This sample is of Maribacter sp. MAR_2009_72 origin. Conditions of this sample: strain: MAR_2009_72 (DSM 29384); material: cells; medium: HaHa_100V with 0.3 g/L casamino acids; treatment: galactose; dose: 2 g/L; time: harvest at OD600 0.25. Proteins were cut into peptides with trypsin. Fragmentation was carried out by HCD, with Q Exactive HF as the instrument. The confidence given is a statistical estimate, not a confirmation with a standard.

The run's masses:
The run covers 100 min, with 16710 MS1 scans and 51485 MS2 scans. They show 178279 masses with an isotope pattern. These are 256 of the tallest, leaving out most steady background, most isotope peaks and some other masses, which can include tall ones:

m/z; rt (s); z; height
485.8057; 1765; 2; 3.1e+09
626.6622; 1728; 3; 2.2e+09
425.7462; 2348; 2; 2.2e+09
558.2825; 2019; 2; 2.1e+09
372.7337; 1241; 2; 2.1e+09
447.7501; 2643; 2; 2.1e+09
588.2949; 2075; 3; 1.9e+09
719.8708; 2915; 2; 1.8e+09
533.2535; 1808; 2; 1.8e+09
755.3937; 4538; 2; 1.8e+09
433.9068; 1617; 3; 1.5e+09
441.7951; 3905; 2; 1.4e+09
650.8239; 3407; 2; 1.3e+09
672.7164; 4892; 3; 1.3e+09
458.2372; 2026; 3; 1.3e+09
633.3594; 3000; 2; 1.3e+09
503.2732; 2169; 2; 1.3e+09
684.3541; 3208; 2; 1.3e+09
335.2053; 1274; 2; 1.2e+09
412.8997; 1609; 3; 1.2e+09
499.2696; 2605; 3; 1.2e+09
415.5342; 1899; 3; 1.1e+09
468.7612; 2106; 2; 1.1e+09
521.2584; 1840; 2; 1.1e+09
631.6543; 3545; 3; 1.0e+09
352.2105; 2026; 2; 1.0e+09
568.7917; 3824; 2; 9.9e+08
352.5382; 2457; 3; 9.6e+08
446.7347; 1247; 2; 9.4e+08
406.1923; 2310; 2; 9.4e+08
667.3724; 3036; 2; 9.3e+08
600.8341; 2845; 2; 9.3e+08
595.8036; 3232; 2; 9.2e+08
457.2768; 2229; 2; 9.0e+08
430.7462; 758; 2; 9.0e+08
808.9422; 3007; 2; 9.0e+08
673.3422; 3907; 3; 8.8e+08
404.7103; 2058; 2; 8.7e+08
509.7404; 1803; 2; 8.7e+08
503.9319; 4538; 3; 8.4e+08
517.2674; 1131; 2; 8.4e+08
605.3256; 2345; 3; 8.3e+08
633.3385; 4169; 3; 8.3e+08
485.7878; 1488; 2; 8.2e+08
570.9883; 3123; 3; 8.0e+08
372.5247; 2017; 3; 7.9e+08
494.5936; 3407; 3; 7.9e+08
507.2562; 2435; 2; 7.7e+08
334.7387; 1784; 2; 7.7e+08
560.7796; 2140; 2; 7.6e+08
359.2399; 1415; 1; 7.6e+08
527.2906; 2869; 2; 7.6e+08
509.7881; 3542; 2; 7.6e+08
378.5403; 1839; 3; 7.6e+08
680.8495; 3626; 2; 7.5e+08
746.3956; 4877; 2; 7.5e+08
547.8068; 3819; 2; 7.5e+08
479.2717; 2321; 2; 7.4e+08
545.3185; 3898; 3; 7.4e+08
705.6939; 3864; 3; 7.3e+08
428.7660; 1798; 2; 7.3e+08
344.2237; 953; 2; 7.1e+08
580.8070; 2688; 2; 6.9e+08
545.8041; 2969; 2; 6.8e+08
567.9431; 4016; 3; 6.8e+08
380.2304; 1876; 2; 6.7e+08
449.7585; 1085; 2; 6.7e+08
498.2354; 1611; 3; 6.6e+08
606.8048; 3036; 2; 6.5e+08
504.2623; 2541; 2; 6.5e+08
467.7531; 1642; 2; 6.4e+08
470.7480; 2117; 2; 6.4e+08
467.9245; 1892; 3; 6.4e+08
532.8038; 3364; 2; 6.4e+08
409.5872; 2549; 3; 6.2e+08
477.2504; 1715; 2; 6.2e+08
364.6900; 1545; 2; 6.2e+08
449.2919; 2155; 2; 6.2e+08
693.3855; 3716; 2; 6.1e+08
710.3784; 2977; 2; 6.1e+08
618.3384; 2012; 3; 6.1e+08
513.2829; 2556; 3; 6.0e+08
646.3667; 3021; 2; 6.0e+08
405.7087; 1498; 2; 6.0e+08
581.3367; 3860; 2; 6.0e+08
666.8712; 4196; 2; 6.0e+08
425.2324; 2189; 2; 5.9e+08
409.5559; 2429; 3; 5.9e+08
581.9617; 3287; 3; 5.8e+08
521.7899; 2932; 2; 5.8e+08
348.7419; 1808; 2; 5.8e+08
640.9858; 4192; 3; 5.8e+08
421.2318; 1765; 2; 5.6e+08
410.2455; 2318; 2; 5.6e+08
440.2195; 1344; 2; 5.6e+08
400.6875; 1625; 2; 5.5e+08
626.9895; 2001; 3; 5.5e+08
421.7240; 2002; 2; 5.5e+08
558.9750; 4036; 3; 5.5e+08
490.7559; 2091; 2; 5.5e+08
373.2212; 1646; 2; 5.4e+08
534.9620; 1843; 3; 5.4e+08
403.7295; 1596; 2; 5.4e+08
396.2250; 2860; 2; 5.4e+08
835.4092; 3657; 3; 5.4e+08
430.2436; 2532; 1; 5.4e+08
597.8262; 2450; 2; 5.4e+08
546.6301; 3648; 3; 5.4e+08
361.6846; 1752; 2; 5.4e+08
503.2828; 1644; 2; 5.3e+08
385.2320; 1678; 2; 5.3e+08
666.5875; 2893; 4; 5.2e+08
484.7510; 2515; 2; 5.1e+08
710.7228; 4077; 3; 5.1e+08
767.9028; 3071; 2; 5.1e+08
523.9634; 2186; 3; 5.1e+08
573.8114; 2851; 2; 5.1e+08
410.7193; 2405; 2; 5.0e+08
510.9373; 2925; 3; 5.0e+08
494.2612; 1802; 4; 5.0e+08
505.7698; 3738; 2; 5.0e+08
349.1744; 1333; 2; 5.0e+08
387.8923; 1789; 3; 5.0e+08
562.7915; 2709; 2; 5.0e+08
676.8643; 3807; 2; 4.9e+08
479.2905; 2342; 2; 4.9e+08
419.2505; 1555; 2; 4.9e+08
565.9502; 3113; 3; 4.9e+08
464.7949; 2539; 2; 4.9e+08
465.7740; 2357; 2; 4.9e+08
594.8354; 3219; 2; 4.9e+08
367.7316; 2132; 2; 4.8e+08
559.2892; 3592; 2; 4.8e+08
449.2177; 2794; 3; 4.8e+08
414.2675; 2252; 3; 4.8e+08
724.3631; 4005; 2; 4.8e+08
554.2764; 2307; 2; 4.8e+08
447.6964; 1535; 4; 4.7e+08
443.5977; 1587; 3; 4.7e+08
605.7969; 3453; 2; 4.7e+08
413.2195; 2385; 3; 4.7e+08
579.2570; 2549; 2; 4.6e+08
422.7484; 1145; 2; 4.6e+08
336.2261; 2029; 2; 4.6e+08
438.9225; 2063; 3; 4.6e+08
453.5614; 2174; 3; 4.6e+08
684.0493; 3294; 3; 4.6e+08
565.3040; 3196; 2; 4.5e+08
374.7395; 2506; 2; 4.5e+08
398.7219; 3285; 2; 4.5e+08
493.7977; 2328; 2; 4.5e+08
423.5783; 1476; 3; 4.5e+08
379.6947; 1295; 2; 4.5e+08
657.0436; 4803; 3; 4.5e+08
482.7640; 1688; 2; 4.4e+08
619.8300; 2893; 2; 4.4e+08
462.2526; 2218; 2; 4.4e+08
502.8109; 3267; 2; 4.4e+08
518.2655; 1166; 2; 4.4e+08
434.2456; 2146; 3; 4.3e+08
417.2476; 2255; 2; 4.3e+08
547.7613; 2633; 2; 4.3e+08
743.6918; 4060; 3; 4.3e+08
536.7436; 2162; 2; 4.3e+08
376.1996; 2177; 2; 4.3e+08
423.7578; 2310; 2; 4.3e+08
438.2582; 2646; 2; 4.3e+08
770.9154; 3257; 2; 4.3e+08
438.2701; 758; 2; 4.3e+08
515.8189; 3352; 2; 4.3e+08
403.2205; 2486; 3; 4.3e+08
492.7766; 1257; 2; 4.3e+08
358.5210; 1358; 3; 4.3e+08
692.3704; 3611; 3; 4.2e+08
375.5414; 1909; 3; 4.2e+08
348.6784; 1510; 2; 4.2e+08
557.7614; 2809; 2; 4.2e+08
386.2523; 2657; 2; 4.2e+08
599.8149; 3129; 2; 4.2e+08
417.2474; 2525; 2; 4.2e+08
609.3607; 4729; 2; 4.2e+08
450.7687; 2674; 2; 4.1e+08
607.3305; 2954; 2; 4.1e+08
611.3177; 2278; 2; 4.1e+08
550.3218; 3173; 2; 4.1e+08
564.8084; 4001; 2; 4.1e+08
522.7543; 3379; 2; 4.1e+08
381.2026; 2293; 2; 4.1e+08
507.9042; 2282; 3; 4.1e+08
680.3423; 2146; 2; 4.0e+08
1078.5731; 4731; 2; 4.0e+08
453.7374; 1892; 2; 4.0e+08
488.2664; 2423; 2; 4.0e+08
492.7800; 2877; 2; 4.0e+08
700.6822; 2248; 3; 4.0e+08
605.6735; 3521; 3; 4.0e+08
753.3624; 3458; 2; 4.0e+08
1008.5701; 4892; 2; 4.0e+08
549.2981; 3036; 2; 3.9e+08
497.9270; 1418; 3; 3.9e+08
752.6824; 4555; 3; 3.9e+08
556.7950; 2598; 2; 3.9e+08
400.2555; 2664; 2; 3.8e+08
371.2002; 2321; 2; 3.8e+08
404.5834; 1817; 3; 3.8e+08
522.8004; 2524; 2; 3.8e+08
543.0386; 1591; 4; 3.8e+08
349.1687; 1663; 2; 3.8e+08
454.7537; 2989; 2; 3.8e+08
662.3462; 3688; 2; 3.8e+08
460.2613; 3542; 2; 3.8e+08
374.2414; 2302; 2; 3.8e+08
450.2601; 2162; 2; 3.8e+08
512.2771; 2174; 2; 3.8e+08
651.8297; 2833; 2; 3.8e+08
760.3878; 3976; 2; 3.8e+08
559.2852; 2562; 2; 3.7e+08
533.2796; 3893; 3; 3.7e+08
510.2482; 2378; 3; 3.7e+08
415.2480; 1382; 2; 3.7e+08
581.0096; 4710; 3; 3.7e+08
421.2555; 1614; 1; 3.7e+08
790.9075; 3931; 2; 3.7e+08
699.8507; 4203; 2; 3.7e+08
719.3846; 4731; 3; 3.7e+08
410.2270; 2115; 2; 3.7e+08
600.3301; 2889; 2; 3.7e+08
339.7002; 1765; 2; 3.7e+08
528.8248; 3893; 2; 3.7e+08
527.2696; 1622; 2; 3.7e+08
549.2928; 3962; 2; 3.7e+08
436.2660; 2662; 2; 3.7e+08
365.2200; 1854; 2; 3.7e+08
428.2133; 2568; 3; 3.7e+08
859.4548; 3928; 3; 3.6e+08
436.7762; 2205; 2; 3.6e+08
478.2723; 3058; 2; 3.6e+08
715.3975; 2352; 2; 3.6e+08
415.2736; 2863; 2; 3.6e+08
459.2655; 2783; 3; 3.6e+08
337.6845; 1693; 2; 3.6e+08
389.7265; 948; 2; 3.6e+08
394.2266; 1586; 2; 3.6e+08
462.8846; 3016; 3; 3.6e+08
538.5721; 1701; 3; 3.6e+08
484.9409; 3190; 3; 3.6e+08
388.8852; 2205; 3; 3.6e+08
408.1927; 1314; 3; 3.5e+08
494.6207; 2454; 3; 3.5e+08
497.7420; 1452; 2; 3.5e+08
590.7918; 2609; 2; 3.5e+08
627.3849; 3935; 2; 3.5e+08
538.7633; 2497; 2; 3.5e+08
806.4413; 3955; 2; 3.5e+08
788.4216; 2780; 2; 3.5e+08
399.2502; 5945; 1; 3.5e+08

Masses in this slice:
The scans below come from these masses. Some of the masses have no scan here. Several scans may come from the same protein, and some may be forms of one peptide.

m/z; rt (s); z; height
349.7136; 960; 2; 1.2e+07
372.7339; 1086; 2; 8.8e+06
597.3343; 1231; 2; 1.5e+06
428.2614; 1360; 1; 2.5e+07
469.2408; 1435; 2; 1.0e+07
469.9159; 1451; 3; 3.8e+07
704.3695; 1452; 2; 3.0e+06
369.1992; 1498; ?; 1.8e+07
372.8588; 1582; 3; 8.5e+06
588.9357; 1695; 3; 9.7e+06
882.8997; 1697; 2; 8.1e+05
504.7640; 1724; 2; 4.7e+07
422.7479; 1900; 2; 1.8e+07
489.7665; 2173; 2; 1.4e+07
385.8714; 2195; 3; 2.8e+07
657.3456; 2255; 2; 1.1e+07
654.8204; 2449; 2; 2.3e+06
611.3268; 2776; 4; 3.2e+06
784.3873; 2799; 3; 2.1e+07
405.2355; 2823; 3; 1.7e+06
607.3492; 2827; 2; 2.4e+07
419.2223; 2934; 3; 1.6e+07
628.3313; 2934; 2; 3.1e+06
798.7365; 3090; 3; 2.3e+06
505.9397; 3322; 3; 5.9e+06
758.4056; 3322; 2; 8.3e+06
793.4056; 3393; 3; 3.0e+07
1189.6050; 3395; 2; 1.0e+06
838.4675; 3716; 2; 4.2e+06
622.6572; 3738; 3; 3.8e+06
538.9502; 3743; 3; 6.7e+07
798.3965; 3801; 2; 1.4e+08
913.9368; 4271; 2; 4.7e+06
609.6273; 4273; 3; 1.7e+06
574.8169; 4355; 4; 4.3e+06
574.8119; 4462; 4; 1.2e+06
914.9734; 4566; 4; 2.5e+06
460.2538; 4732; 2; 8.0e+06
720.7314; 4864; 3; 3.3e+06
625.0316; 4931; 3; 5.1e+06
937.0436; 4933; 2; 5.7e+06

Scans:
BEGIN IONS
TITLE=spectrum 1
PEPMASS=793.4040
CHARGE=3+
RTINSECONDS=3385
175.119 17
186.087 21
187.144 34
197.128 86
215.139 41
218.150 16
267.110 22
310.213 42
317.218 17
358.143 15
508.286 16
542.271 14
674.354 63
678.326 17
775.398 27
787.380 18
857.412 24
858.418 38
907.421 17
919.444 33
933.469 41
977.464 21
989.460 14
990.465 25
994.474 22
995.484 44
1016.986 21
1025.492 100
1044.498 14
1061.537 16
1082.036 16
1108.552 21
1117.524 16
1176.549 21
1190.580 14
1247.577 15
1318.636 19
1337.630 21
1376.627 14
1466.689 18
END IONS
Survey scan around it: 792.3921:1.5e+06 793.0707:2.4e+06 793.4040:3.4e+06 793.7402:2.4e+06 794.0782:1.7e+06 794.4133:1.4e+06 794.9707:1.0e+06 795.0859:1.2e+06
Possible identities: {"ITLPDGSVKEFEQGTTPMEVAK isolated at M+1": "99%"}
Fragment assignments: y2 = 218.150 | y3 = 317.218 | y6 = 674.354 | y7 = 775.398 | y9 = 933.469 | y10 = 1061.537 | y11 = 1190.580 | y12 = 1337.630 | y13 = 1466.689 | y19(2+) = 1025.492 | y20(2+) = 1082.036 | b2 = 215.139 | y10-NH3 = 1044.498 | y19-NH3(2+) = 1016.986 | b2-H2O = 197.128 | b3-H2O = 310.213 | a2 = 187.144 | QG internal = 186.087 | PME internal = 358.143

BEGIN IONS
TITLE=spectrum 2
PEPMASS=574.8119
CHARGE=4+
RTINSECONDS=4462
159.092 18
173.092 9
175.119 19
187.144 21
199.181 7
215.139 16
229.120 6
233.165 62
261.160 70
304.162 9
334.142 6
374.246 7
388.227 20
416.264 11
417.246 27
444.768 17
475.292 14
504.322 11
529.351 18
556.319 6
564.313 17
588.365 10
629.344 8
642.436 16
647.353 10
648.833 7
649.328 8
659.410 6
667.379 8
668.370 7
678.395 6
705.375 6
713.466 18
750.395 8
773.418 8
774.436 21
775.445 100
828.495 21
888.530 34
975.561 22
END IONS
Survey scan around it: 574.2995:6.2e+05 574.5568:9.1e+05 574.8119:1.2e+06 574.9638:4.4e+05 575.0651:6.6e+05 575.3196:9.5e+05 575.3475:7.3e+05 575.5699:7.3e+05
Possible identities: {"KLYVYADGEKEIIDAINTLK": "90%"}
Fragment assignments: y4 = 475.292 | y5 = 588.365 | y6 = 659.410 | y7 = 774.436 | b4 = 504.322 | b5 = 667.379 | b11(2+) = 648.833 | b12(2+) = 705.375 | y10-H2O(2+) = 556.319 | b3-NH3 = 388.227
Probable second peptide in the scan: ATFDALLQLR [z=2] - b2 = 173.092 | y1 = 175.119 | y3 = 416.264 | y4 = 529.351 | y5 = 642.436 | y6 = 713.466 | y7 = 828.495 | y8 = 975.561

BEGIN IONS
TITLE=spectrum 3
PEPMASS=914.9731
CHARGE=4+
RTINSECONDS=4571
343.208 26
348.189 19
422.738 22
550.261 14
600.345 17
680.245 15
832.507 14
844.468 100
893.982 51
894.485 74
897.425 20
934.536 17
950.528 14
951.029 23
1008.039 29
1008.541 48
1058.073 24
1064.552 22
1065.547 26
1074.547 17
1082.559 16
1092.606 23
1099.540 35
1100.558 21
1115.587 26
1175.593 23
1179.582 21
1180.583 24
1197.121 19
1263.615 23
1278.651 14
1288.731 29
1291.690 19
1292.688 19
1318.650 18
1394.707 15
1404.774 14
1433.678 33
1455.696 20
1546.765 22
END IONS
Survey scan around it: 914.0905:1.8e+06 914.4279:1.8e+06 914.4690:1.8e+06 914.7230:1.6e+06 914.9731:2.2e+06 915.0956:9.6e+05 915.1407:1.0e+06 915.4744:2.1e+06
Possible identities: {"LTIGPAIDN[Deamidated]GFYYDVDLPEGVISEKDFPAIEKK isolated at M+2": "65%", "LTIGPAIDNGFYYDVDLPEGVISEKDFPAIEKK isolated at M+3": "25%"}
The 1 Da shift has two readings: isotope or deamidation.
Fragment assignments, assuming the first: y11 = 1291.690 | y12 = 1404.774 | y16(2+) = 893.982 | y17(2+) = 950.528 | y18(2+) = 1008.039 | b11 = 1100.558 | b12 = 1263.615 | b11-H2O = 1082.559 | y16(2+) iso1 = 894.485 | y17(2+) iso1 = 951.029 | y18(2+) iso1 = 1008.541 | y11 iso1 = 1292.688

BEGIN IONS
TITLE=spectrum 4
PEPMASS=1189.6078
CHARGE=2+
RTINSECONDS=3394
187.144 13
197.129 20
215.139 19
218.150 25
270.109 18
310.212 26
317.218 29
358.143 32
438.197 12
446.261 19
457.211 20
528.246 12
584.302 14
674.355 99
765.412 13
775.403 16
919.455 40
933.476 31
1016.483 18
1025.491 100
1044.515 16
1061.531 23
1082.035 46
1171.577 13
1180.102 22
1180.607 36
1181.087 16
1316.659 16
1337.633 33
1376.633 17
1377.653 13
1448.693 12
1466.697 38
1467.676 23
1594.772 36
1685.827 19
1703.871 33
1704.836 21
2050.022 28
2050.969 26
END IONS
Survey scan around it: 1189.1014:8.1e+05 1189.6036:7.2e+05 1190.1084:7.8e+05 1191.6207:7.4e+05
Possible identities: {"ITLPDGSVKEFEQGTTPMEVAK isolated at M+1": "99%"}
Fragment assignments: y2 = 218.150 | y3 = 317.218 | y4 = 446.261 | y6 = 674.355 | y7 = 775.403 | y9 = 933.476 | y10 = 1061.531 | y12 = 1337.633 | y13 = 1466.697 | y14 = 1594.772 | y17(2+) = 919.455 | y19(2+) = 1025.491 | y20(2+) = 1082.035 | b2 = 215.139 | b12 = 1316.659 | y10-NH3 = 1044.515 | y19-H2O(2+) = 1016.483 | b2-H2O = 197.129 | b3-H2O = 310.212 | b8-H2O = 765.412 | b16-H2O = 1685.827 | a2 = 187.144 | p-H2O(2+) = 1180.102 | PDG internal = 270.109 | PME internal = 358.143 | PMEV internal = 457.211 | PMEVA internal = 528.246 | PDGSVK internal = 584.302 | p-H2O(2+) iso1 = 1180.607

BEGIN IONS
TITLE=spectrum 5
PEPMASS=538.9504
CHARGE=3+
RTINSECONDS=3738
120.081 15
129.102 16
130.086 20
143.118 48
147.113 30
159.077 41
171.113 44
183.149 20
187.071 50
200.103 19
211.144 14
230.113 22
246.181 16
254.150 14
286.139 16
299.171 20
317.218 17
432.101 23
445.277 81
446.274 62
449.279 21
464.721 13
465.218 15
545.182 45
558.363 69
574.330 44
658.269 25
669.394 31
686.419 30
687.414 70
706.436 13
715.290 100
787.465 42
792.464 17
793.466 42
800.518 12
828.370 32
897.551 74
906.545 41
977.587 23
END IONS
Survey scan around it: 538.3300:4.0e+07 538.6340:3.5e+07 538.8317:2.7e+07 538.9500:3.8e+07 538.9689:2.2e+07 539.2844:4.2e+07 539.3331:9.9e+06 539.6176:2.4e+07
Possible identities: {"VTMDHMLTLEPVTK": "40%"}
Fragment assignments: y1 = 147.113 | y6 = 686.419 | y7 = 787.465 | b6 = 715.290 | b7 = 828.370 | b8(2+) = 465.218 | y1-H2O = 129.102 | y1-NH3 = 130.086 | y6-NH3 = 669.394
Probable second peptide in the scan: DAVSATATPILQGITR [z=3] - b2 = 187.071 | b3 = 286.139 | y4 = 446.274 | y5 = 574.330 | y6 = 687.414 | y8 = 897.551

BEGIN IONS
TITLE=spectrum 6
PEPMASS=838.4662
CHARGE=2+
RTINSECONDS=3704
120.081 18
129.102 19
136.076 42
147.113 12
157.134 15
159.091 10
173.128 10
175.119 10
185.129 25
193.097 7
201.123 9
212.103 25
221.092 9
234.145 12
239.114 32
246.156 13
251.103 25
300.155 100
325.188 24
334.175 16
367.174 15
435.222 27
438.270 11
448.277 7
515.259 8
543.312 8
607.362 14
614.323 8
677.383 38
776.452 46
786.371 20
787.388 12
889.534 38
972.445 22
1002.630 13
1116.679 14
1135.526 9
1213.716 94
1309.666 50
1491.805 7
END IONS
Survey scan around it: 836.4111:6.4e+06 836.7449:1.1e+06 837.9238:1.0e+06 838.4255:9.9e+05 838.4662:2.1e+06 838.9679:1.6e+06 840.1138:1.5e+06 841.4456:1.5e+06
Possible identities: {"LADYPNLIVTQTLSK": "99%"}
Fragment assignments: y1 = 147.113 | y2 = 234.145 | y4 = 448.277 | y6 = 677.383 | y7 = 776.452 | y8 = 889.534 | y9 = 1002.630 | y11 = 1213.716 | y11(2+) = 607.362 | y13 = 1491.805 | b2 = 185.129 | b3 = 300.155 | y1-H2O = 129.102 | a2 = 157.134 | VT-CO internal = 173.128 | VT internal = 201.123 | PN internal = 212.103 | PNL internal = 325.188 | PNLI internal = 438.270 | immonium Y = 136.076

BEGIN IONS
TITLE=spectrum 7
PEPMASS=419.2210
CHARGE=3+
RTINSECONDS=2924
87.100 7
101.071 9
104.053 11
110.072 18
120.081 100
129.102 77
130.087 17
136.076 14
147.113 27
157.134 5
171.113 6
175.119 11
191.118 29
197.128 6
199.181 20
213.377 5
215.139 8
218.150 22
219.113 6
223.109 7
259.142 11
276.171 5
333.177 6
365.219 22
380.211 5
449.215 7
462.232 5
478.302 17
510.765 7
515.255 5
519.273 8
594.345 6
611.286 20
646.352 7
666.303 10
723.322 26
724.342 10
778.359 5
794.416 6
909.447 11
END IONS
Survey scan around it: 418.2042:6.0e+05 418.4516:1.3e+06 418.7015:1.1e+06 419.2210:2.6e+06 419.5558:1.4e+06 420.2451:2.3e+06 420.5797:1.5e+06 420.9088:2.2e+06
Possible identities: {"AFKDMGQLFAK": "99%"}
Fragment assignments: y1 = 147.113 | y2 = 218.150 | y3 = 365.219 | y4 = 478.302 | y7 = 794.416 | y8 = 909.447 | y9(2+) = 519.273 | b2 = 219.113 | b4 = 462.232 | b7 = 778.359 | y1-H2O = 129.102 | y1-NH3 = 130.087 | y6-NH3 = 646.352 | y9-NH3(2+) = 510.765 | b4-NH3(2+) = 223.109 | a2 = 191.118 | FK internal = 276.171 | immonium Q = 101.071 | immonium M = 104.053 | immonium F = 120.081

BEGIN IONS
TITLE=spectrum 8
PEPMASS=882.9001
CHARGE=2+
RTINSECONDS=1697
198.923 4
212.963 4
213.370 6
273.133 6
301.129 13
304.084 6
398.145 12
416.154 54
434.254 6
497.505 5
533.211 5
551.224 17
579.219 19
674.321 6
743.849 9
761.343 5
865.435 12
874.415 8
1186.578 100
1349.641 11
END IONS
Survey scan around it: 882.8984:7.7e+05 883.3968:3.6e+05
Possible identities: {"YDHYPSQLSGGEQQR": "90%"}
Fragment assignments: y6 = 674.321 | y7 = 761.343 | y11 = 1186.578 | y12 = 1349.641 | y13(2+) = 743.849 | b3 = 416.154 | b4 = 579.219 | b3-H2O = 398.145 | a4 = 551.224 | HY-CO internal = 273.133 | HY internal = 301.129

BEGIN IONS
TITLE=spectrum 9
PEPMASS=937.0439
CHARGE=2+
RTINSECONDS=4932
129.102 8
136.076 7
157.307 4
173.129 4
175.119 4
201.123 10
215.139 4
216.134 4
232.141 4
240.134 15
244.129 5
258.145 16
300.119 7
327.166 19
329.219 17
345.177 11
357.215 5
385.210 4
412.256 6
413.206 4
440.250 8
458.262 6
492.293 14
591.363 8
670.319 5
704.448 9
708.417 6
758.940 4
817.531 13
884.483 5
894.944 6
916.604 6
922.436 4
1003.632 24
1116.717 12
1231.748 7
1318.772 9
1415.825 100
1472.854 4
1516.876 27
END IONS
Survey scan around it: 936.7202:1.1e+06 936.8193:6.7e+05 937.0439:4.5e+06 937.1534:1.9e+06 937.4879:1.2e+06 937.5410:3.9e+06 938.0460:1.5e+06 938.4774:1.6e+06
Possible identities: {"ISGVTPSDISVLLVFLGR": "99%"}
Fragment assignments: y1 = 175.119 | y2 = 232.141 | y4 = 492.293 | y5 = 591.363 | y6 = 704.448 | y7 = 817.531 | y8 = 916.604 | y9 = 1003.632 | y10 = 1116.717 | y11 = 1231.748 | y12 = 1318.772 | y13 = 1415.825 | y13(2+) = 708.417 | y14 = 1516.876 | y14(2+) = 758.940 | b2 = 201.123 | b3 = 258.145 | b4 = 357.215 | b5 = 458.262 | b3-H2O = 240.134 | b5-H2O = 440.250 | a2 = 173.129 | a4 = 329.219 | SGV internal = 244.129 | PSD internal = 300.119 | SGVT internal = 345.177 | VTPS internal = 385.210 | PSDI internal = 413.206

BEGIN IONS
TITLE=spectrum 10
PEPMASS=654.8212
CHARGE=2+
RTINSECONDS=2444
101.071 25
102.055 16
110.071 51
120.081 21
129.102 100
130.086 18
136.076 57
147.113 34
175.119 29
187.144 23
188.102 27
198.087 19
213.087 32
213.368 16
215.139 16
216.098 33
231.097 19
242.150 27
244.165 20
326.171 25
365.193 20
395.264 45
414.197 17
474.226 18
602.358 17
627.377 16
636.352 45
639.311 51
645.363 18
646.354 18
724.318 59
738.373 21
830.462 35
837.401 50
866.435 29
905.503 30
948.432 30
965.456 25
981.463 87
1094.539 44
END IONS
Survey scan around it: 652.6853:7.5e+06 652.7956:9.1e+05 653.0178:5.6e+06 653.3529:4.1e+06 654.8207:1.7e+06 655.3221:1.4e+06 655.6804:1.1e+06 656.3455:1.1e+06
Possible identities: {"ETIQITEMSEK": "99%"}
Fragment assignments: y1 = 147.113 | y6 = 724.318 | y7 = 837.401 | y8 = 965.456 | b2 = 231.097 | y1-H2O = 129.102 | y1-NH3 = 130.086 | y8-NH3 = 948.432 | y8-H2O(2+) = 474.226 | b2-H2O = 213.087 | b3-H2O = 326.171 | a1 = 102.055 | immonium Q = 101.071
Probable second peptide in the scan: NTIDQVYETAR [z=2] - y1 = 175.119 | b2 = 216.098 | y5 = 639.311 | y6 = 738.373 | y7 = 866.435 | y8 = 981.463 | y9 = 1094.539

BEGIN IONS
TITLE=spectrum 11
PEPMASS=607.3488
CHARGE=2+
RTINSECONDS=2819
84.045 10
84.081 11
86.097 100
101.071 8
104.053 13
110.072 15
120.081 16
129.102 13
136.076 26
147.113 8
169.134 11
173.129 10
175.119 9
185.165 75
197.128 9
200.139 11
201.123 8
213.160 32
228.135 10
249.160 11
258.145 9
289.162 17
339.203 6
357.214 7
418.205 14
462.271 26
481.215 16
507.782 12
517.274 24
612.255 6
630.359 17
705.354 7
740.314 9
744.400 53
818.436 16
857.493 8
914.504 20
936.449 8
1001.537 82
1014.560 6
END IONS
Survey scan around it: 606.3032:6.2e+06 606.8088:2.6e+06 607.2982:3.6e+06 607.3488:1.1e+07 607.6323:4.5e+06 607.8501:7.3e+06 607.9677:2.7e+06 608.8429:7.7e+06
Possible identities: {"VLSGINLVENR": "99%"}
Fragment assignments: y1 = 175.119 | y2 = 289.162 | y3 = 418.205 | y4 = 517.274 | y5 = 630.359 | y6 = 744.400 | y8 = 914.504 | y9 = 1001.537 | b2 = 213.160 | b4 = 357.214 | b4-H2O = 339.203 | a2 = 185.165 | LS-CO internal = 173.129 | IN-CO internal = 200.139 | LS internal = 201.123 | IN internal = 228.135 | LSG internal = 258.145 | immonium E-H2O = 84.045 | immonium L/I = 86.097

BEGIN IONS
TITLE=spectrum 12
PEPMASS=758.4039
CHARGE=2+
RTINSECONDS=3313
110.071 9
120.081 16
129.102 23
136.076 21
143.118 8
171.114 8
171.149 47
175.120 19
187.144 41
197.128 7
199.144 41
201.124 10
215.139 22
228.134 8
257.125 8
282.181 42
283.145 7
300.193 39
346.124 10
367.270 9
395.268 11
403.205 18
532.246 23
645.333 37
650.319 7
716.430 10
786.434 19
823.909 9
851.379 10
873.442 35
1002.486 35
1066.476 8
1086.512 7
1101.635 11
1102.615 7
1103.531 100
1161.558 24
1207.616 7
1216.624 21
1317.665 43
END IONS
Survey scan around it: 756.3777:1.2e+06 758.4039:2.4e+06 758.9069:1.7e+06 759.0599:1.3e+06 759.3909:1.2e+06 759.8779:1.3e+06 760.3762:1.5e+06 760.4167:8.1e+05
Possible identities: {"VVTITEDILENNR": "99%"}
Fragment assignments: y1 = 175.120 | y3 = 403.205 | y4 = 532.246 | y5 = 645.333 | y7 = 873.442 | y8 = 1002.486 | y9 = 1103.531 | y10 = 1216.624 | y11 = 1317.665 | b2 = 199.144 | b3 = 300.193 | y9-NH3 = 1086.512 | b3-H2O = 282.181 | b4-H2O = 395.268 | a2 = 171.149 | TI-CO internal = 187.144 | TI-H2O internal = 197.128 | VT internal = 201.124 | TI internal = 215.139 | TED internal = 346.124

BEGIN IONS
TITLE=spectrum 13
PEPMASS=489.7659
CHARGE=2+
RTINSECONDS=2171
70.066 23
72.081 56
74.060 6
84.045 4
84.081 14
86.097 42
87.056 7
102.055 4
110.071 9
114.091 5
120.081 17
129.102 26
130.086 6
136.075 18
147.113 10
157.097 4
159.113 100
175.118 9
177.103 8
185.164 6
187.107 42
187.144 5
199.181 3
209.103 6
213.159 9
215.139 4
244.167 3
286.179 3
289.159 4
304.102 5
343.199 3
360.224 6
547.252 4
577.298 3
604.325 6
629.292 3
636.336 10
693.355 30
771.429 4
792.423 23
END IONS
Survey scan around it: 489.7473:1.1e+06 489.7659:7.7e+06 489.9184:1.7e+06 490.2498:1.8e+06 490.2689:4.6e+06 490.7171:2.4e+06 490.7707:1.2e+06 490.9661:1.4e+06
Possible identities: {"SVVGFENVK": "99%"}
Fragment assignments: y1 = 147.113 | y3 = 360.224 | y5 = 636.336 | y6 = 693.355 | y7 = 792.423 | b2 = 187.107 | b3 = 286.179 | b4 = 343.199 | y1-H2O = 129.102 | y1-NH3 = 130.086 | a2 = 159.113 | VG internal = 157.097 | immonium V = 72.081 | immonium E-H2O = 84.045 | immonium K-NH3 = 84.081 | immonium N = 87.056 | immonium E = 102.055 | immonium F = 120.081

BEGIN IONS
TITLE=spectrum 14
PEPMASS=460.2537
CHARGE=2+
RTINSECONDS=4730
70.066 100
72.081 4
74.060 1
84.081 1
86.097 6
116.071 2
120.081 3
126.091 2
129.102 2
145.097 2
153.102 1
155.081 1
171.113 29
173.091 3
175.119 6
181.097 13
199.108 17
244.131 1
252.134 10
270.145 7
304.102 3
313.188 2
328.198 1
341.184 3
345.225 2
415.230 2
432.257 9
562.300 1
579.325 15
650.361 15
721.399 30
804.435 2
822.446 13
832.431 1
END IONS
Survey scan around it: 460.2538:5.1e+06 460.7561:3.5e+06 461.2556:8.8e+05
Possible identities: {"PTAAFSGLR": "99%"}
Fragment assignments: y1 = 175.119 | y3 = 345.225 | y4 = 432.257 | y5 = 579.325 | y6 = 650.361 | y7 = 721.399 | y8 = 822.446 | b2 = 199.108 | b3 = 270.145 | b4 = 341.184 | y3-NH3 = 328.198 | y4-NH3 = 415.230 | y5-NH3 = 562.300 | y8-H2O = 804.435 | b2-H2O = 181.097 | b3-H2O = 252.134 | a2 = 171.113 | a4 = 313.188 | TA-CO internal = 145.097 | TA-H2O internal = 155.081 | TA internal = 173.091 | TAA internal = 244.131 | immonium P = 70.066 | immonium T = 74.060 | immonium L/I = 86.097 | immonium F = 120.081

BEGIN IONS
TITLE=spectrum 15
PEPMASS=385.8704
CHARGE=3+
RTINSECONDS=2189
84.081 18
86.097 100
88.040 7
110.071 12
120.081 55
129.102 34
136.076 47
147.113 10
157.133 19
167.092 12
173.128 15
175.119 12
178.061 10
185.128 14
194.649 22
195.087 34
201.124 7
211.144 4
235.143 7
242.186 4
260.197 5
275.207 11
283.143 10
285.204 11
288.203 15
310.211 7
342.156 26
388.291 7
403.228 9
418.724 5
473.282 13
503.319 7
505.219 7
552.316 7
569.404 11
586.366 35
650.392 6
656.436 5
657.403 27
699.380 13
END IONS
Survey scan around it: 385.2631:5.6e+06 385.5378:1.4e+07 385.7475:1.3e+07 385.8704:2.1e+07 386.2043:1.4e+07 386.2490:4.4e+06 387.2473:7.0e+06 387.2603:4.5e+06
Possible identities: {"GHFYFDLKK isolated at M+1": "90%", "YVGHFTLYR": "5%"}
The evidence is split between these peptides.
Fragment assignments, assuming the first: y1 = 147.113 | y2 = 275.207 | y3 = 388.291 | y3(2+) = 194.649 | y4 = 503.319 | y5 = 650.392 | b2 = 195.087 | b3 = 342.156 | b4 = 505.219 | y1-H2O = 129.102 | a2 = 167.092 | LK internal = 242.186 | immonium K-NH3 = 84.081 | immonium L/I = 86.097 | immonium D = 88.040 | immonium H = 110.071 | immonium F = 120.081 | immonium Y = 136.076

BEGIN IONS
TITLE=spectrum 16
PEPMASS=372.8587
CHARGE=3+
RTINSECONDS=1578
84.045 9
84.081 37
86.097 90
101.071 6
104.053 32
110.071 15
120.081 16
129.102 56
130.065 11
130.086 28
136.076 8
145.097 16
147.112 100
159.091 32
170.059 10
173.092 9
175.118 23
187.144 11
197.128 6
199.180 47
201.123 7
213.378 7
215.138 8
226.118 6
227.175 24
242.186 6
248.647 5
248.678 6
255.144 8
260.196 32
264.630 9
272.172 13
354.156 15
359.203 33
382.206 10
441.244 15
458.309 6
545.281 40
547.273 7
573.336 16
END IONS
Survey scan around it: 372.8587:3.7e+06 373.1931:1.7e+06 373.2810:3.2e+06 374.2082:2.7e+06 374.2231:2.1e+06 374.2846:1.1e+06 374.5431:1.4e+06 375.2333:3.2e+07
Possible identities: {"SKGPAMWSPR": "99%"}
Fragment assignments: y1 = 175.118 | y2 = 272.172 | y3 = 359.203 | y4 = 545.281 | b5 = 441.244 | y4-NH3(2+) = 264.630 | b3-H2O = 255.144 | GPA internal = 226.118 | immonium K-NH3 = 84.081 | immonium M = 104.053 | immonium W = 159.091

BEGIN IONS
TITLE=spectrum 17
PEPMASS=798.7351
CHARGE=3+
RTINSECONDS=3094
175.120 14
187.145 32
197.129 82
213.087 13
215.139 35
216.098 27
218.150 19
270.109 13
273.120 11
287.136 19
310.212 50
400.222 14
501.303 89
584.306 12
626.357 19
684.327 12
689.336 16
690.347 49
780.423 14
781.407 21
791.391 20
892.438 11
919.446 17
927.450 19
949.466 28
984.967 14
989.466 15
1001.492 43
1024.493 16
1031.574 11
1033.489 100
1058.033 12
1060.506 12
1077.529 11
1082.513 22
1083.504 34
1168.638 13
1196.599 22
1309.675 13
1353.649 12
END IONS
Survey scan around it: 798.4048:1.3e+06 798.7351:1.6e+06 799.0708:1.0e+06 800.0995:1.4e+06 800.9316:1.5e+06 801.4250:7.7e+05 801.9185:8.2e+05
Possible identities: {"ITLPDGSVKEFEQGTTPM[Oxidation]EVAK isolated at M+1": "99%"}
Fragment assignments: y2 = 218.150 | y6 = 690.347 | y7 = 791.391 | y8 = 892.438 | y9 = 949.466 | y10 = 1077.529 | y12 = 1353.649 | y17(2+) = 927.450 | y18(2+) = 984.967 | y19(2+) = 1033.489 | b2 = 215.139 | y10-NH3 = 1060.506 | y19-CH4SO(2+) = 1001.492 | y19-H2O(2+) = 1024.493 | b2-H2O = 197.129 | b3-H2O = 310.212 | a2 = 187.145 | PD internal = 213.087 | PDG internal = 270.109 | QGT internal = 287.136 | PDGSVK internal = 584.306

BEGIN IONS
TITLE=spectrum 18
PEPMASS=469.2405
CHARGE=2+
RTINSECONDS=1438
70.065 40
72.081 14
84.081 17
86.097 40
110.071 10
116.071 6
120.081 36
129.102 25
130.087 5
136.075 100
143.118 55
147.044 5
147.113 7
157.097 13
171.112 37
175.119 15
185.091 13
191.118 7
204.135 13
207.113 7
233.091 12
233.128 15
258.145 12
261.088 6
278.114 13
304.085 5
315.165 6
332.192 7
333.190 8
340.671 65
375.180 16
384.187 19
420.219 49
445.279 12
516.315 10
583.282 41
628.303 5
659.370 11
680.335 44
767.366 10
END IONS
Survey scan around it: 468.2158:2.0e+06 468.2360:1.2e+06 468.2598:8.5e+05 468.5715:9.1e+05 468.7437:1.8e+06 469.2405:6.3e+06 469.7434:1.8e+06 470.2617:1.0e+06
Possible identities: {"GLSPYSSAR": "99%"}
Fragment assignments: y1 = 175.119 | y3 = 333.190 | y4 = 420.219 | y5 = 583.282 | y6 = 680.335 | y6(2+) = 340.671 | y7 = 767.366 | y7(2+) = 384.187 | b2 = 171.112 | b3 = 258.145 | y7-H2O(2+) = 375.180 | a2 = 143.118 | SP-CO internal = 157.097 | SP internal = 185.091 | immonium P = 70.065 | immonium L/I = 86.097 | immonium Y = 136.075

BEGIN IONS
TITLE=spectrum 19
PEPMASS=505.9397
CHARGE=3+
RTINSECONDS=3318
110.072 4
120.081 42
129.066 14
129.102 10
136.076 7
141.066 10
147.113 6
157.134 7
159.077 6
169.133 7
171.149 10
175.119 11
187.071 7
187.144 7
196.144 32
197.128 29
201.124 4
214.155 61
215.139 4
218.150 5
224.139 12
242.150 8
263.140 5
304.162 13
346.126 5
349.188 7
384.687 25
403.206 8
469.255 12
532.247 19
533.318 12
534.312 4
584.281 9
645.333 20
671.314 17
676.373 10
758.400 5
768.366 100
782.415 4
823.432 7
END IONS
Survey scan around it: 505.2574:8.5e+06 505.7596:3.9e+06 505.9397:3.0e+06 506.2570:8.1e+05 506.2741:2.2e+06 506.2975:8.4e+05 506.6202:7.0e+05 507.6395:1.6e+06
The same neutral mass as scan 12, in a different charge state and at about the same time. The peaks in common include that scan's y1, y3, y4 and y5.
Possible identities: {"VVTITEDILENNR": "90%"}
Fragment assignments: y1 = 175.119 | y3 = 403.206 | y4 = 532.247 | y5 = 645.333 | b7 = 758.400 | a2 = 171.149
Probable second peptide in the scan: QIPSDFFR [z=2] - b2 = 242.150 | y3 = 469.255 | y4 = 584.281 | y5 = 671.314 | y6 = 768.366

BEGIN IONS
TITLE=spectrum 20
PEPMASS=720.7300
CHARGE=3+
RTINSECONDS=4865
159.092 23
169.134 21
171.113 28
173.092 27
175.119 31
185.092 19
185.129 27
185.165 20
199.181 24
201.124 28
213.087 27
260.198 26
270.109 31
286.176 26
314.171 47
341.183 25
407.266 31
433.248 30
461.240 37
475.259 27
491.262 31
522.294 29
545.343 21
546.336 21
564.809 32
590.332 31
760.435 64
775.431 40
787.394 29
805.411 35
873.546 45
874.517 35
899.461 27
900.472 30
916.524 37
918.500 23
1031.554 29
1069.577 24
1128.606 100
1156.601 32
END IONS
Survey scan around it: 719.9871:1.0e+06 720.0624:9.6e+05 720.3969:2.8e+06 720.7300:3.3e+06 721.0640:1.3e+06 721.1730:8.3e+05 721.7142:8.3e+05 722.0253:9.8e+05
Possible identities: no peptide assigned

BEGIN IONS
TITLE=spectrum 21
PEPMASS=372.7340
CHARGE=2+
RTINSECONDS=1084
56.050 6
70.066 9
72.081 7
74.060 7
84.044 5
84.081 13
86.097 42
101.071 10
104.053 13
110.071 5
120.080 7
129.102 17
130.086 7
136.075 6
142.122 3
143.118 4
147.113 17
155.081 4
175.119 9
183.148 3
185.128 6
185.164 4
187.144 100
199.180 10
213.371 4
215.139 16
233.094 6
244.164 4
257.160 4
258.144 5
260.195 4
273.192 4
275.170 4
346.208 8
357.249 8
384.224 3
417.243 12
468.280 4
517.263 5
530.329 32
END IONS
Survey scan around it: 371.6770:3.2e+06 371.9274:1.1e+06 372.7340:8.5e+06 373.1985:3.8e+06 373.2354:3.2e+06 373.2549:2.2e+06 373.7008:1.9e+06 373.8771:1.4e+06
Possible identities: {"TILAAQK": "90%"}
Fragment assignments: y1 = 147.113 | y2 = 275.170 | y3 = 346.208 | y4 = 417.243 | y5 = 530.329 | b2 = 215.139 | y1-H2O = 129.102 | y1-NH3 = 130.086 | y2-H2O = 257.160 | y2-NH3 = 258.144 | a1 = 74.060 | a2 = 187.144 | LA internal = 185.128 | LAAQ internal = 384.224 | immonium Q-NH3 = 84.044 | immonium K-NH3 = 84.081 | immonium L/I = 86.097 | immonium Q = 101.071

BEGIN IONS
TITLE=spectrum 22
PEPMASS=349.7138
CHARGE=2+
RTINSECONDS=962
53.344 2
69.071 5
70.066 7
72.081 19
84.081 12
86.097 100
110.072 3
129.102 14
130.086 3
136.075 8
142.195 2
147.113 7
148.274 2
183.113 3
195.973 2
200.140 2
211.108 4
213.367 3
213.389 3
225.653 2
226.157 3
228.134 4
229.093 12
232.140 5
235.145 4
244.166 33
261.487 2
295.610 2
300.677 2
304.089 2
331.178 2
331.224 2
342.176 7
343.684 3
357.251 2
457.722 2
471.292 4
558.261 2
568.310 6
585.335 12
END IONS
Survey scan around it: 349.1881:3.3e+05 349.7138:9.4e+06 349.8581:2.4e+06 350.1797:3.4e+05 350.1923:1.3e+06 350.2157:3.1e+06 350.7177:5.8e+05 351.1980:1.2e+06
Possible identities: {"ILGNGPK": "45%"}
Fragment assignments: y1 = 147.113 | y2 = 244.166 | y6 = 585.335 | y1-H2O = 129.102 | y1-NH3 = 130.086 | y2-H2O = 226.157 | y6-NH3 = 568.310 | GNG internal = 229.093 | LGNG internal = 342.176 | immonium P = 70.066 | immonium K-NH3 = 84.081 | immonium L/I = 86.097

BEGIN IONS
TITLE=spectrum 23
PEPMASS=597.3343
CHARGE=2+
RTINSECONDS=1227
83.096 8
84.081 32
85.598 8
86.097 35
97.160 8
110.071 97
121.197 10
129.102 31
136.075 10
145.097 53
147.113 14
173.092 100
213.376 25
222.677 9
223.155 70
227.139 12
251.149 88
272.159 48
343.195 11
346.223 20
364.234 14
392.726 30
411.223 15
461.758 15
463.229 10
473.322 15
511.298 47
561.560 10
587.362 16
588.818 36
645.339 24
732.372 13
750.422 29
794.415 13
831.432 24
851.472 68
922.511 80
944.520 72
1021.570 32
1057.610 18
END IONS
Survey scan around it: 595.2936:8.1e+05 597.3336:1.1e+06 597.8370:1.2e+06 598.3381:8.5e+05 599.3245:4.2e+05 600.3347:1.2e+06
Possible identities: {"TAVATYNGLRK": "99%"}
Fragment assignments: y1 = 147.113 | y4 = 473.322 | y5 = 587.362 | y6 = 750.422 | y7 = 851.472 | y8 = 922.511 | y8(2+) = 461.758 | y9 = 1021.570 | y9(2+) = 511.298 | b2 = 173.092 | b3 = 272.159 | b4 = 343.195 | y1-H2O = 129.102 | a2 = 145.097 | p-NH3(2+) = 588.818 | immonium K-NH3 = 84.081 | immonium L/I = 86.097 | immonium Y = 136.075
Probable second peptide in the scan: HLIVSPHYTK [z=2] - b2 = 251.149 | b3 = 364.234 | y3 = 411.223 | y5 = 645.339 | y7 = 831.432 | y8 = 944.520

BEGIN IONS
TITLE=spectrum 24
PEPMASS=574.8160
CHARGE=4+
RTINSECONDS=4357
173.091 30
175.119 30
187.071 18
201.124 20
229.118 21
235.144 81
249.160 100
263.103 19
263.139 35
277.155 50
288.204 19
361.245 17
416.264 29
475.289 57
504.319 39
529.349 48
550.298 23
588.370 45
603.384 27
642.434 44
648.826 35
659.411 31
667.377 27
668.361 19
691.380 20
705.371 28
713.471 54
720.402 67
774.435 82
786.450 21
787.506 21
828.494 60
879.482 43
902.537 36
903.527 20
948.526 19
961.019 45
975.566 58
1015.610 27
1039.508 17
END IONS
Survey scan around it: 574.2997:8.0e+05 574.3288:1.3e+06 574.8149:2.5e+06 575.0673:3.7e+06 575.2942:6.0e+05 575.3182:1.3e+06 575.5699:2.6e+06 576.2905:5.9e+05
The same precursor as scan 2, but 2 min earlier. Shared peaks include that scan's b4, b5, b11(2+), b12(2+), y4, y5, y6 and y7.
Possible identities: {"KLYVYADGEKEIIDAINTLK": "99%"}
Fragment assignments: y3 = 361.245 | y4 = 475.289 | y5 = 588.370 | y6 = 659.411 | y7 = 774.435 | b4 = 504.319 | b5 = 667.377 | b9 = 1039.508 | b11(2+) = 648.826 | b12(2+) = 705.371 | b6-H2O = 720.402

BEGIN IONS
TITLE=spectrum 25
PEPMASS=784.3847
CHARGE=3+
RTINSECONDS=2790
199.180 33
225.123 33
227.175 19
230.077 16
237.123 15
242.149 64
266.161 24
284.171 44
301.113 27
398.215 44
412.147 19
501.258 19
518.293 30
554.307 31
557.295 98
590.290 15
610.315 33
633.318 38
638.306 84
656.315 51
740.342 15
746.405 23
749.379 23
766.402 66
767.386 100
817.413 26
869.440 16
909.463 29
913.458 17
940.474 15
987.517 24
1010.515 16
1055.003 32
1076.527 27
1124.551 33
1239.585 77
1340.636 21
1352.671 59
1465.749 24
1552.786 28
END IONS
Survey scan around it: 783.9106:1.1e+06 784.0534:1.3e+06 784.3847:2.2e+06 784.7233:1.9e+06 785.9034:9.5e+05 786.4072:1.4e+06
Possible identities: {"IQNDAANASLIDNTYIDQKDK isolated at M+1": "70%", "IQN[Deamidated]DAANASLIDNTYIDQKDK": "30%"}
The 1 Da shift has two readings: isotope or deamidation.
Fragment assignments, assuming the first: y4 = 518.293 | y5 = 633.318 | y6 = 746.405 | y7 = 909.463 | y8 = 1010.515 | y9 = 1124.551 | y10 = 1239.585 | y11 = 1352.671 | y12 = 1465.749 | y13 = 1552.786 | y15(2+) = 869.440 | y17(2+) = 940.474 | y19(2+) = 1055.003 | b2 = 242.149 | b13 = 1340.636 | b2-NH3 = 225.123 | NDA internal = 301.113

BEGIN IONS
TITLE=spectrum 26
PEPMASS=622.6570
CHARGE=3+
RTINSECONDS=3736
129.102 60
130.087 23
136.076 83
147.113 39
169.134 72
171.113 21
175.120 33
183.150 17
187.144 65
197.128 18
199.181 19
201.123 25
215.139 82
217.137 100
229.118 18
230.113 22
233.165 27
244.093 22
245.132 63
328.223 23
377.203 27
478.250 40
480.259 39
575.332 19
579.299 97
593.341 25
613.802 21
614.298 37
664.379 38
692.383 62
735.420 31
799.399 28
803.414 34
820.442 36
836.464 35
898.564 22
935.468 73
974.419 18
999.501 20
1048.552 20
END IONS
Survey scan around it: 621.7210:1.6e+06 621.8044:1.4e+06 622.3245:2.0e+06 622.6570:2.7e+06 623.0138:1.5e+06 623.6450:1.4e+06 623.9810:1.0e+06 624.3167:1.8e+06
Possible identities: {"IMLTQETLDQLTTTEK isolated at M+1": "99%"}
Fragment assignments: y1 = 147.113 | y3 = 377.203 | y4 = 478.250 | y5 = 579.299 | y6 = 692.383 | y7 = 820.442 | y8 = 935.468 | y9 = 1048.552 | b2 = 245.132 | y1-H2O = 129.102 | y1-NH3 = 130.087 | y7-NH3 = 803.414 | b7-H2O = 799.399 | a2 = 217.137 | LT-CO internal = 187.144 | LT-H2O internal = 197.128 | LD-CO internal = 201.123 | LT internal = 215.139 | LD internal = 229.118 | TQ internal = 230.113 | DQ internal = 244.093

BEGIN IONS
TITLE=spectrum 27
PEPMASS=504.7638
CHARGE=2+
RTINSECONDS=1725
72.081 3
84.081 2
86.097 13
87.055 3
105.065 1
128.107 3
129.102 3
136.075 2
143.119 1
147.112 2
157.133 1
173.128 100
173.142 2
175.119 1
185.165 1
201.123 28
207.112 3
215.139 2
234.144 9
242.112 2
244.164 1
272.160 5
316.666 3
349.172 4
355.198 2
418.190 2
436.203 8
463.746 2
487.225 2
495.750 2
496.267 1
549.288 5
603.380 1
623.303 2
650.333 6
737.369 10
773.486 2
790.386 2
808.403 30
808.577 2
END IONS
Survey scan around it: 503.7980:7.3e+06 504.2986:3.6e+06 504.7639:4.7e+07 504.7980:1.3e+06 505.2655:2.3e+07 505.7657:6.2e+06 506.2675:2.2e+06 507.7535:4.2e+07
Possible identities: {"SIASTISDSK": "99%"}
Fragment assignments: y1 = 147.112 | y2 = 234.144 | y3 = 349.172 | y4 = 436.203 | y5 = 549.288 | y6 = 650.333 | y7 = 737.369 | y8 = 808.403 | b2 = 201.123 | b3 = 272.160 | y1-H2O = 129.102 | y4-H2O = 418.190 | y6-H2O(2+) = 316.666 | y8-H2O = 790.386 | a2 = 173.128 | a3 = 244.164 | TI internal = 215.139 | immonium K-NH3 = 84.081 | immonium L/I = 86.097

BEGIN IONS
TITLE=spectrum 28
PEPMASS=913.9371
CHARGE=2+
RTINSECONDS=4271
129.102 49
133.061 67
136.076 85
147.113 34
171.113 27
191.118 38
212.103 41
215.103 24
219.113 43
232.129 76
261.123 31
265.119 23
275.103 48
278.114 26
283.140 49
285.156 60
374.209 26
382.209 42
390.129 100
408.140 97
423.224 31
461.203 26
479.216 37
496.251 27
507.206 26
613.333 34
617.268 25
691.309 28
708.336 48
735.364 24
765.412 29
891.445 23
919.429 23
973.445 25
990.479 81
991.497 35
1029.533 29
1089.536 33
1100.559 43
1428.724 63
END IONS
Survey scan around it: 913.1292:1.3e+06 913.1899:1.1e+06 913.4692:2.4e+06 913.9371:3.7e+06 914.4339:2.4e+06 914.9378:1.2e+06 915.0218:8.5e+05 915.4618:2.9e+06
Possible identities: {"EYDVPYLGYNPNAVVN": "90%"}
Fragment assignments: y1 = 133.061 | y2 = 232.129 | y6 = 613.333 | b3 = 408.140 | b4 = 507.206 | y2-NH3 = 215.103 | b2-H2O = 275.103 | b3-H2O = 390.129 | a2 = 265.119 | a4 = 479.216 | PNA internal = 283.140 | NAV internal = 285.156 | PYL internal = 374.209 | PNAV internal = 382.209 | PYLGYN internal = 708.336 | immonium Y = 136.076

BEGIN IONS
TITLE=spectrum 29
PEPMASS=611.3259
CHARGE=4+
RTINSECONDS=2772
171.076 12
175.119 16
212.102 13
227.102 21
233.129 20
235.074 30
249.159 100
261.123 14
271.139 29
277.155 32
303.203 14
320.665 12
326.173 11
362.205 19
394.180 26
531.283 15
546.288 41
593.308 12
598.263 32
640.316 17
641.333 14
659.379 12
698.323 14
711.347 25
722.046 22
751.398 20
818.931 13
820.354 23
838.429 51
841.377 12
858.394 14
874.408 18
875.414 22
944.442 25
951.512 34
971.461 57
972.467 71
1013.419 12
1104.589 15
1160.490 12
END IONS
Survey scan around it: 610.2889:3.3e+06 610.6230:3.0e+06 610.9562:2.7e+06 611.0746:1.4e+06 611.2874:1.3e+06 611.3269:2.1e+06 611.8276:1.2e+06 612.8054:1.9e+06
Possible identities: {"LYLNDGKGNFTLSTEKLPSTNK isolated at M+2": "90%"}
Fragment assignments: y3 = 362.205 | y5 = 546.288 | y10 = 1104.589 | y15(2+) = 818.931 | y20(3+) = 722.046 | b2 = 277.155 | a2 = 249.159

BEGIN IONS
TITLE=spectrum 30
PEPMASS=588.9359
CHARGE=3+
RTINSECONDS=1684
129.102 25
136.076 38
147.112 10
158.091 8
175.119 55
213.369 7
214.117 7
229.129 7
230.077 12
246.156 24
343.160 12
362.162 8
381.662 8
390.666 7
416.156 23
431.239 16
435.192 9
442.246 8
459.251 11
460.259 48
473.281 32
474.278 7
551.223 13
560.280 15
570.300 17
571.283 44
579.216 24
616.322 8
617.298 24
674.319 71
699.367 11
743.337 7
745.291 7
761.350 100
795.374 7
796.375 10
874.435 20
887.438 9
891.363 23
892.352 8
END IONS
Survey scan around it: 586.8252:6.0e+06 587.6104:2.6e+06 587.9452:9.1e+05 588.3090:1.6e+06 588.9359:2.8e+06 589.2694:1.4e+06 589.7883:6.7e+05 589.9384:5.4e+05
Same neutral mass as scan 8, in a different charge state and at about the same time. The peaks in common include that scan's b3, b4, y6 and y7.
Possible identities: {"YDHYPSQLSGGEQQR": "99%"}
Fragment assignments: y1 = 175.119 | y3 = 431.239 | y4 = 560.280 | y5 = 617.298 | y6 = 674.319 | y7 = 761.350 | y8 = 874.435 | b3 = 416.156 | b4 = 579.216 | b7 = 891.363 | y1-NH3 = 158.091 | y7-H2O = 743.337 | b6-H2O = 745.291 | a4 = 551.223 | immonium Y = 136.076

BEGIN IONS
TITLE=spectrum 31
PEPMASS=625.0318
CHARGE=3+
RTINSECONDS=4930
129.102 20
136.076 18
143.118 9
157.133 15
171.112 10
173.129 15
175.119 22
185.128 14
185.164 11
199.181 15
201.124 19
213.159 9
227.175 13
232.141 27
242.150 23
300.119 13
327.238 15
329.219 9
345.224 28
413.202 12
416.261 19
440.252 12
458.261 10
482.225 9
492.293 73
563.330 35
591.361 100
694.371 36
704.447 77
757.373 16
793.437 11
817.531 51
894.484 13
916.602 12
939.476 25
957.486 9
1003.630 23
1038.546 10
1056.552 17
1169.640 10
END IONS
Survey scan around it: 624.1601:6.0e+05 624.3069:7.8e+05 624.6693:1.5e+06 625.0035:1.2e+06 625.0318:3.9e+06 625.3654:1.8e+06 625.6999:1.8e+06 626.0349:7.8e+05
Same neutral mass as scan 9, at another charge and at about the same time. Shared peaks include scan 9's y1, y2, y4, y5, y6, y7, y8 and y9.
Possible identities: {"ISGVTPSDISVLLVFLGR": "99%"}
Fragment assignments: y1 = 175.119 | y2 = 232.141 | y3 = 345.224 | y4 = 492.293 | y5 = 591.361 | y6 = 704.447 | y7 = 817.531 | y8 = 916.602 | y9 = 1003.630 | b2 = 201.124 | b5 = 458.261 | b8 = 757.373 | b10 = 957.486 | b11 = 1056.552 | b12 = 1169.640 | b5-H2O = 440.252 | b10-H2O = 939.476 | b11-H2O = 1038.546 | a2 = 173.129 | LG-CO internal = 143.118 | LG internal = 171.112 | VL-CO internal = 185.164 | LL-CO internal = 199.181 | VL internal = 213.159 | LL internal = 227.175 | PSD internal = 300.119 | PSDI internal = 413.202

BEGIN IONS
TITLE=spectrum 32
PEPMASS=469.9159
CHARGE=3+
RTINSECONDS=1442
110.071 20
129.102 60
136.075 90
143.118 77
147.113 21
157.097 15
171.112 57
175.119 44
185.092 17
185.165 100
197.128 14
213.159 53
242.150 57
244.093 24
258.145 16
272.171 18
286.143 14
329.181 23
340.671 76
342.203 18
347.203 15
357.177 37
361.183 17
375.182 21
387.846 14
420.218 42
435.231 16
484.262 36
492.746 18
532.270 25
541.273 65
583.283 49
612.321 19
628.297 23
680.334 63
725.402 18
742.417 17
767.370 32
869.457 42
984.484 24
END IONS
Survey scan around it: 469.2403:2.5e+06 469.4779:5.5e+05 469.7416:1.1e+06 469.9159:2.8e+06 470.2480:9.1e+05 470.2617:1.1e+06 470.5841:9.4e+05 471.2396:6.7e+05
Compared with scan 18, this peptide measures about 470.26 Da heavier. Recurring here: that scan's y1, y4, y5, y6, y6(2+) and y7.
Possible identities: {"ENVKGLSPYSSAR": "90%"}
Fragment assignments: y1 = 175.119 | y4 = 420.218 | y5 = 583.283 | y6 = 680.334 | y6(2+) = 340.671 | y7 = 767.370 | b2 = 244.093 | y7-H2O(2+) = 375.182 | GLS internal = 258.145 | immonium Y = 136.075

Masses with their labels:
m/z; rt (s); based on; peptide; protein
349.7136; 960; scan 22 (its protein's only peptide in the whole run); ILGNGPK (only a guess); Glycoside hydrolase family 97 catalytic domain-containing protein (A0ABU7IPG9), if the peptide is right (rests on one peptide)
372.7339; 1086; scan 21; TILAAQK; hisC
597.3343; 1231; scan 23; TAVATYNGLRK; -
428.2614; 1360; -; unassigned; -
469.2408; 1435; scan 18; GLSPYSSAR; hisC
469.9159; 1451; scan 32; ENVKGLSPYSSAR; hisC
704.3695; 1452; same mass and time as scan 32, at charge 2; ENVKGLSPYSSAR; hisC
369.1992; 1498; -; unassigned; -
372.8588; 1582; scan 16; SKGPAMWSPR; mnmG
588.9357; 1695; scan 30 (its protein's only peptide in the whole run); YDHYPSQLSGGEQQR; ABC transporter ATP-binding protein (A0ABU7IZW5) (rests on one peptide)
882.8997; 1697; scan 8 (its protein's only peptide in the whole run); YDHYPSQLSGGEQQR; ABC transporter ATP-binding protein (A0ABU7IZW5) (rests on one peptide)
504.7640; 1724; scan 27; SIASTISDSK; -
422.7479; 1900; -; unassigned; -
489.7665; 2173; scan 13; SVVGFENVK; mnmG
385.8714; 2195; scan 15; GHFYFDLKK isolated at M+1; RagB/SusD family nutrient uptake outer membrane protein (A0ABU7IW30)
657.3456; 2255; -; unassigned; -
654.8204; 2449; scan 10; ETIQITEMSEK; -
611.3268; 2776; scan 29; LYLNDGKGNFTLSTEKLPSTNK isolated at M+2; -
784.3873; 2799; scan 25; IQNDAANASLIDNTYIDQKDK isolated at M+1 (uncertain); -
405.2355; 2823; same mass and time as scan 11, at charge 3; VLSGINLVENR; hisC
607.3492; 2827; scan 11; VLSGINLVENR; hisC
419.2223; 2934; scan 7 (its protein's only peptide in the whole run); AFKDMGQLFAK; VOC domain-containing protein (A0ABY0UQD3) (rests on one peptide)
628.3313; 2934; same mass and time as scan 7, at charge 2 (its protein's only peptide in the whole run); AFKDMGQLFAK; VOC domain-containing protein (A0ABY0UQD3) (rests on one peptide)
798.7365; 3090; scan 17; ITLPDGSVKEFEQGTTPM[Oxidation]EVAK isolated at M+1; -
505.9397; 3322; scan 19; VVTITEDILENNR; -
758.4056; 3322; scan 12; VVTITEDILENNR; -
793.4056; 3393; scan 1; ITLPDGSVKEFEQGTTPMEVAK isolated at M+1; -
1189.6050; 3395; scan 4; ITLPDGSVKEFEQGTTPMEVAK isolated at M+1; -
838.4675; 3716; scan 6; LADYPNLIVTQTLSK; hisC
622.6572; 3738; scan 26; IMLTQETLDQLTTTEK isolated at M+1; -
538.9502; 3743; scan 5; VTMDHMLTLEPVTK (only a guess); a variant or close relative of mnmG, if the peptide is right
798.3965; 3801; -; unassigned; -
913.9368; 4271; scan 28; EYDVPYLGYNPNAVVN; -
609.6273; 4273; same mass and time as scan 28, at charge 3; EYDVPYLGYNPNAVVN; -
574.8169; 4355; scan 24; KLYVYADGEKEIIDAINTLK; -
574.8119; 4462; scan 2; KLYVYADGEKEIIDAINTLK; -
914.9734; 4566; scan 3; LTIGPAIDN[Deamidated]GFYYDVDLPEGVISEKDFPAIEKK isolated at M+2 (uncertain); -
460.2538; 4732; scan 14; PTAAFSGLR; -
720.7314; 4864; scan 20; unassigned; -
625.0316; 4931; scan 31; ISGVTPSDISVLLVFLGR; mnmG
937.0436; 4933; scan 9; ISGVTPSDISVLLVFLGR; mnmG

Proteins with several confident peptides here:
- Scans 6, 11, 18, 21 and 32: 5 peptides of Histidinol-phosphate aminotransferase (hisC, A0A1H4RUT0, Maribacter dokdonensis). These scans cover residues 21-33, 70-76, 120-130 and 204-218 of its 358 residues.
- Scans 9, 13, 16 and 31: 3 peptides of tRNA uridine 5-carboxymethylaminomethyl modification enzyme MnmG (mnmG, A0ABY0UXG2, Maribacter dokdonensis). These scans cover residues 86-95, 325-333 and 605-622 of its 622 residues. Scan 5 may belong here too.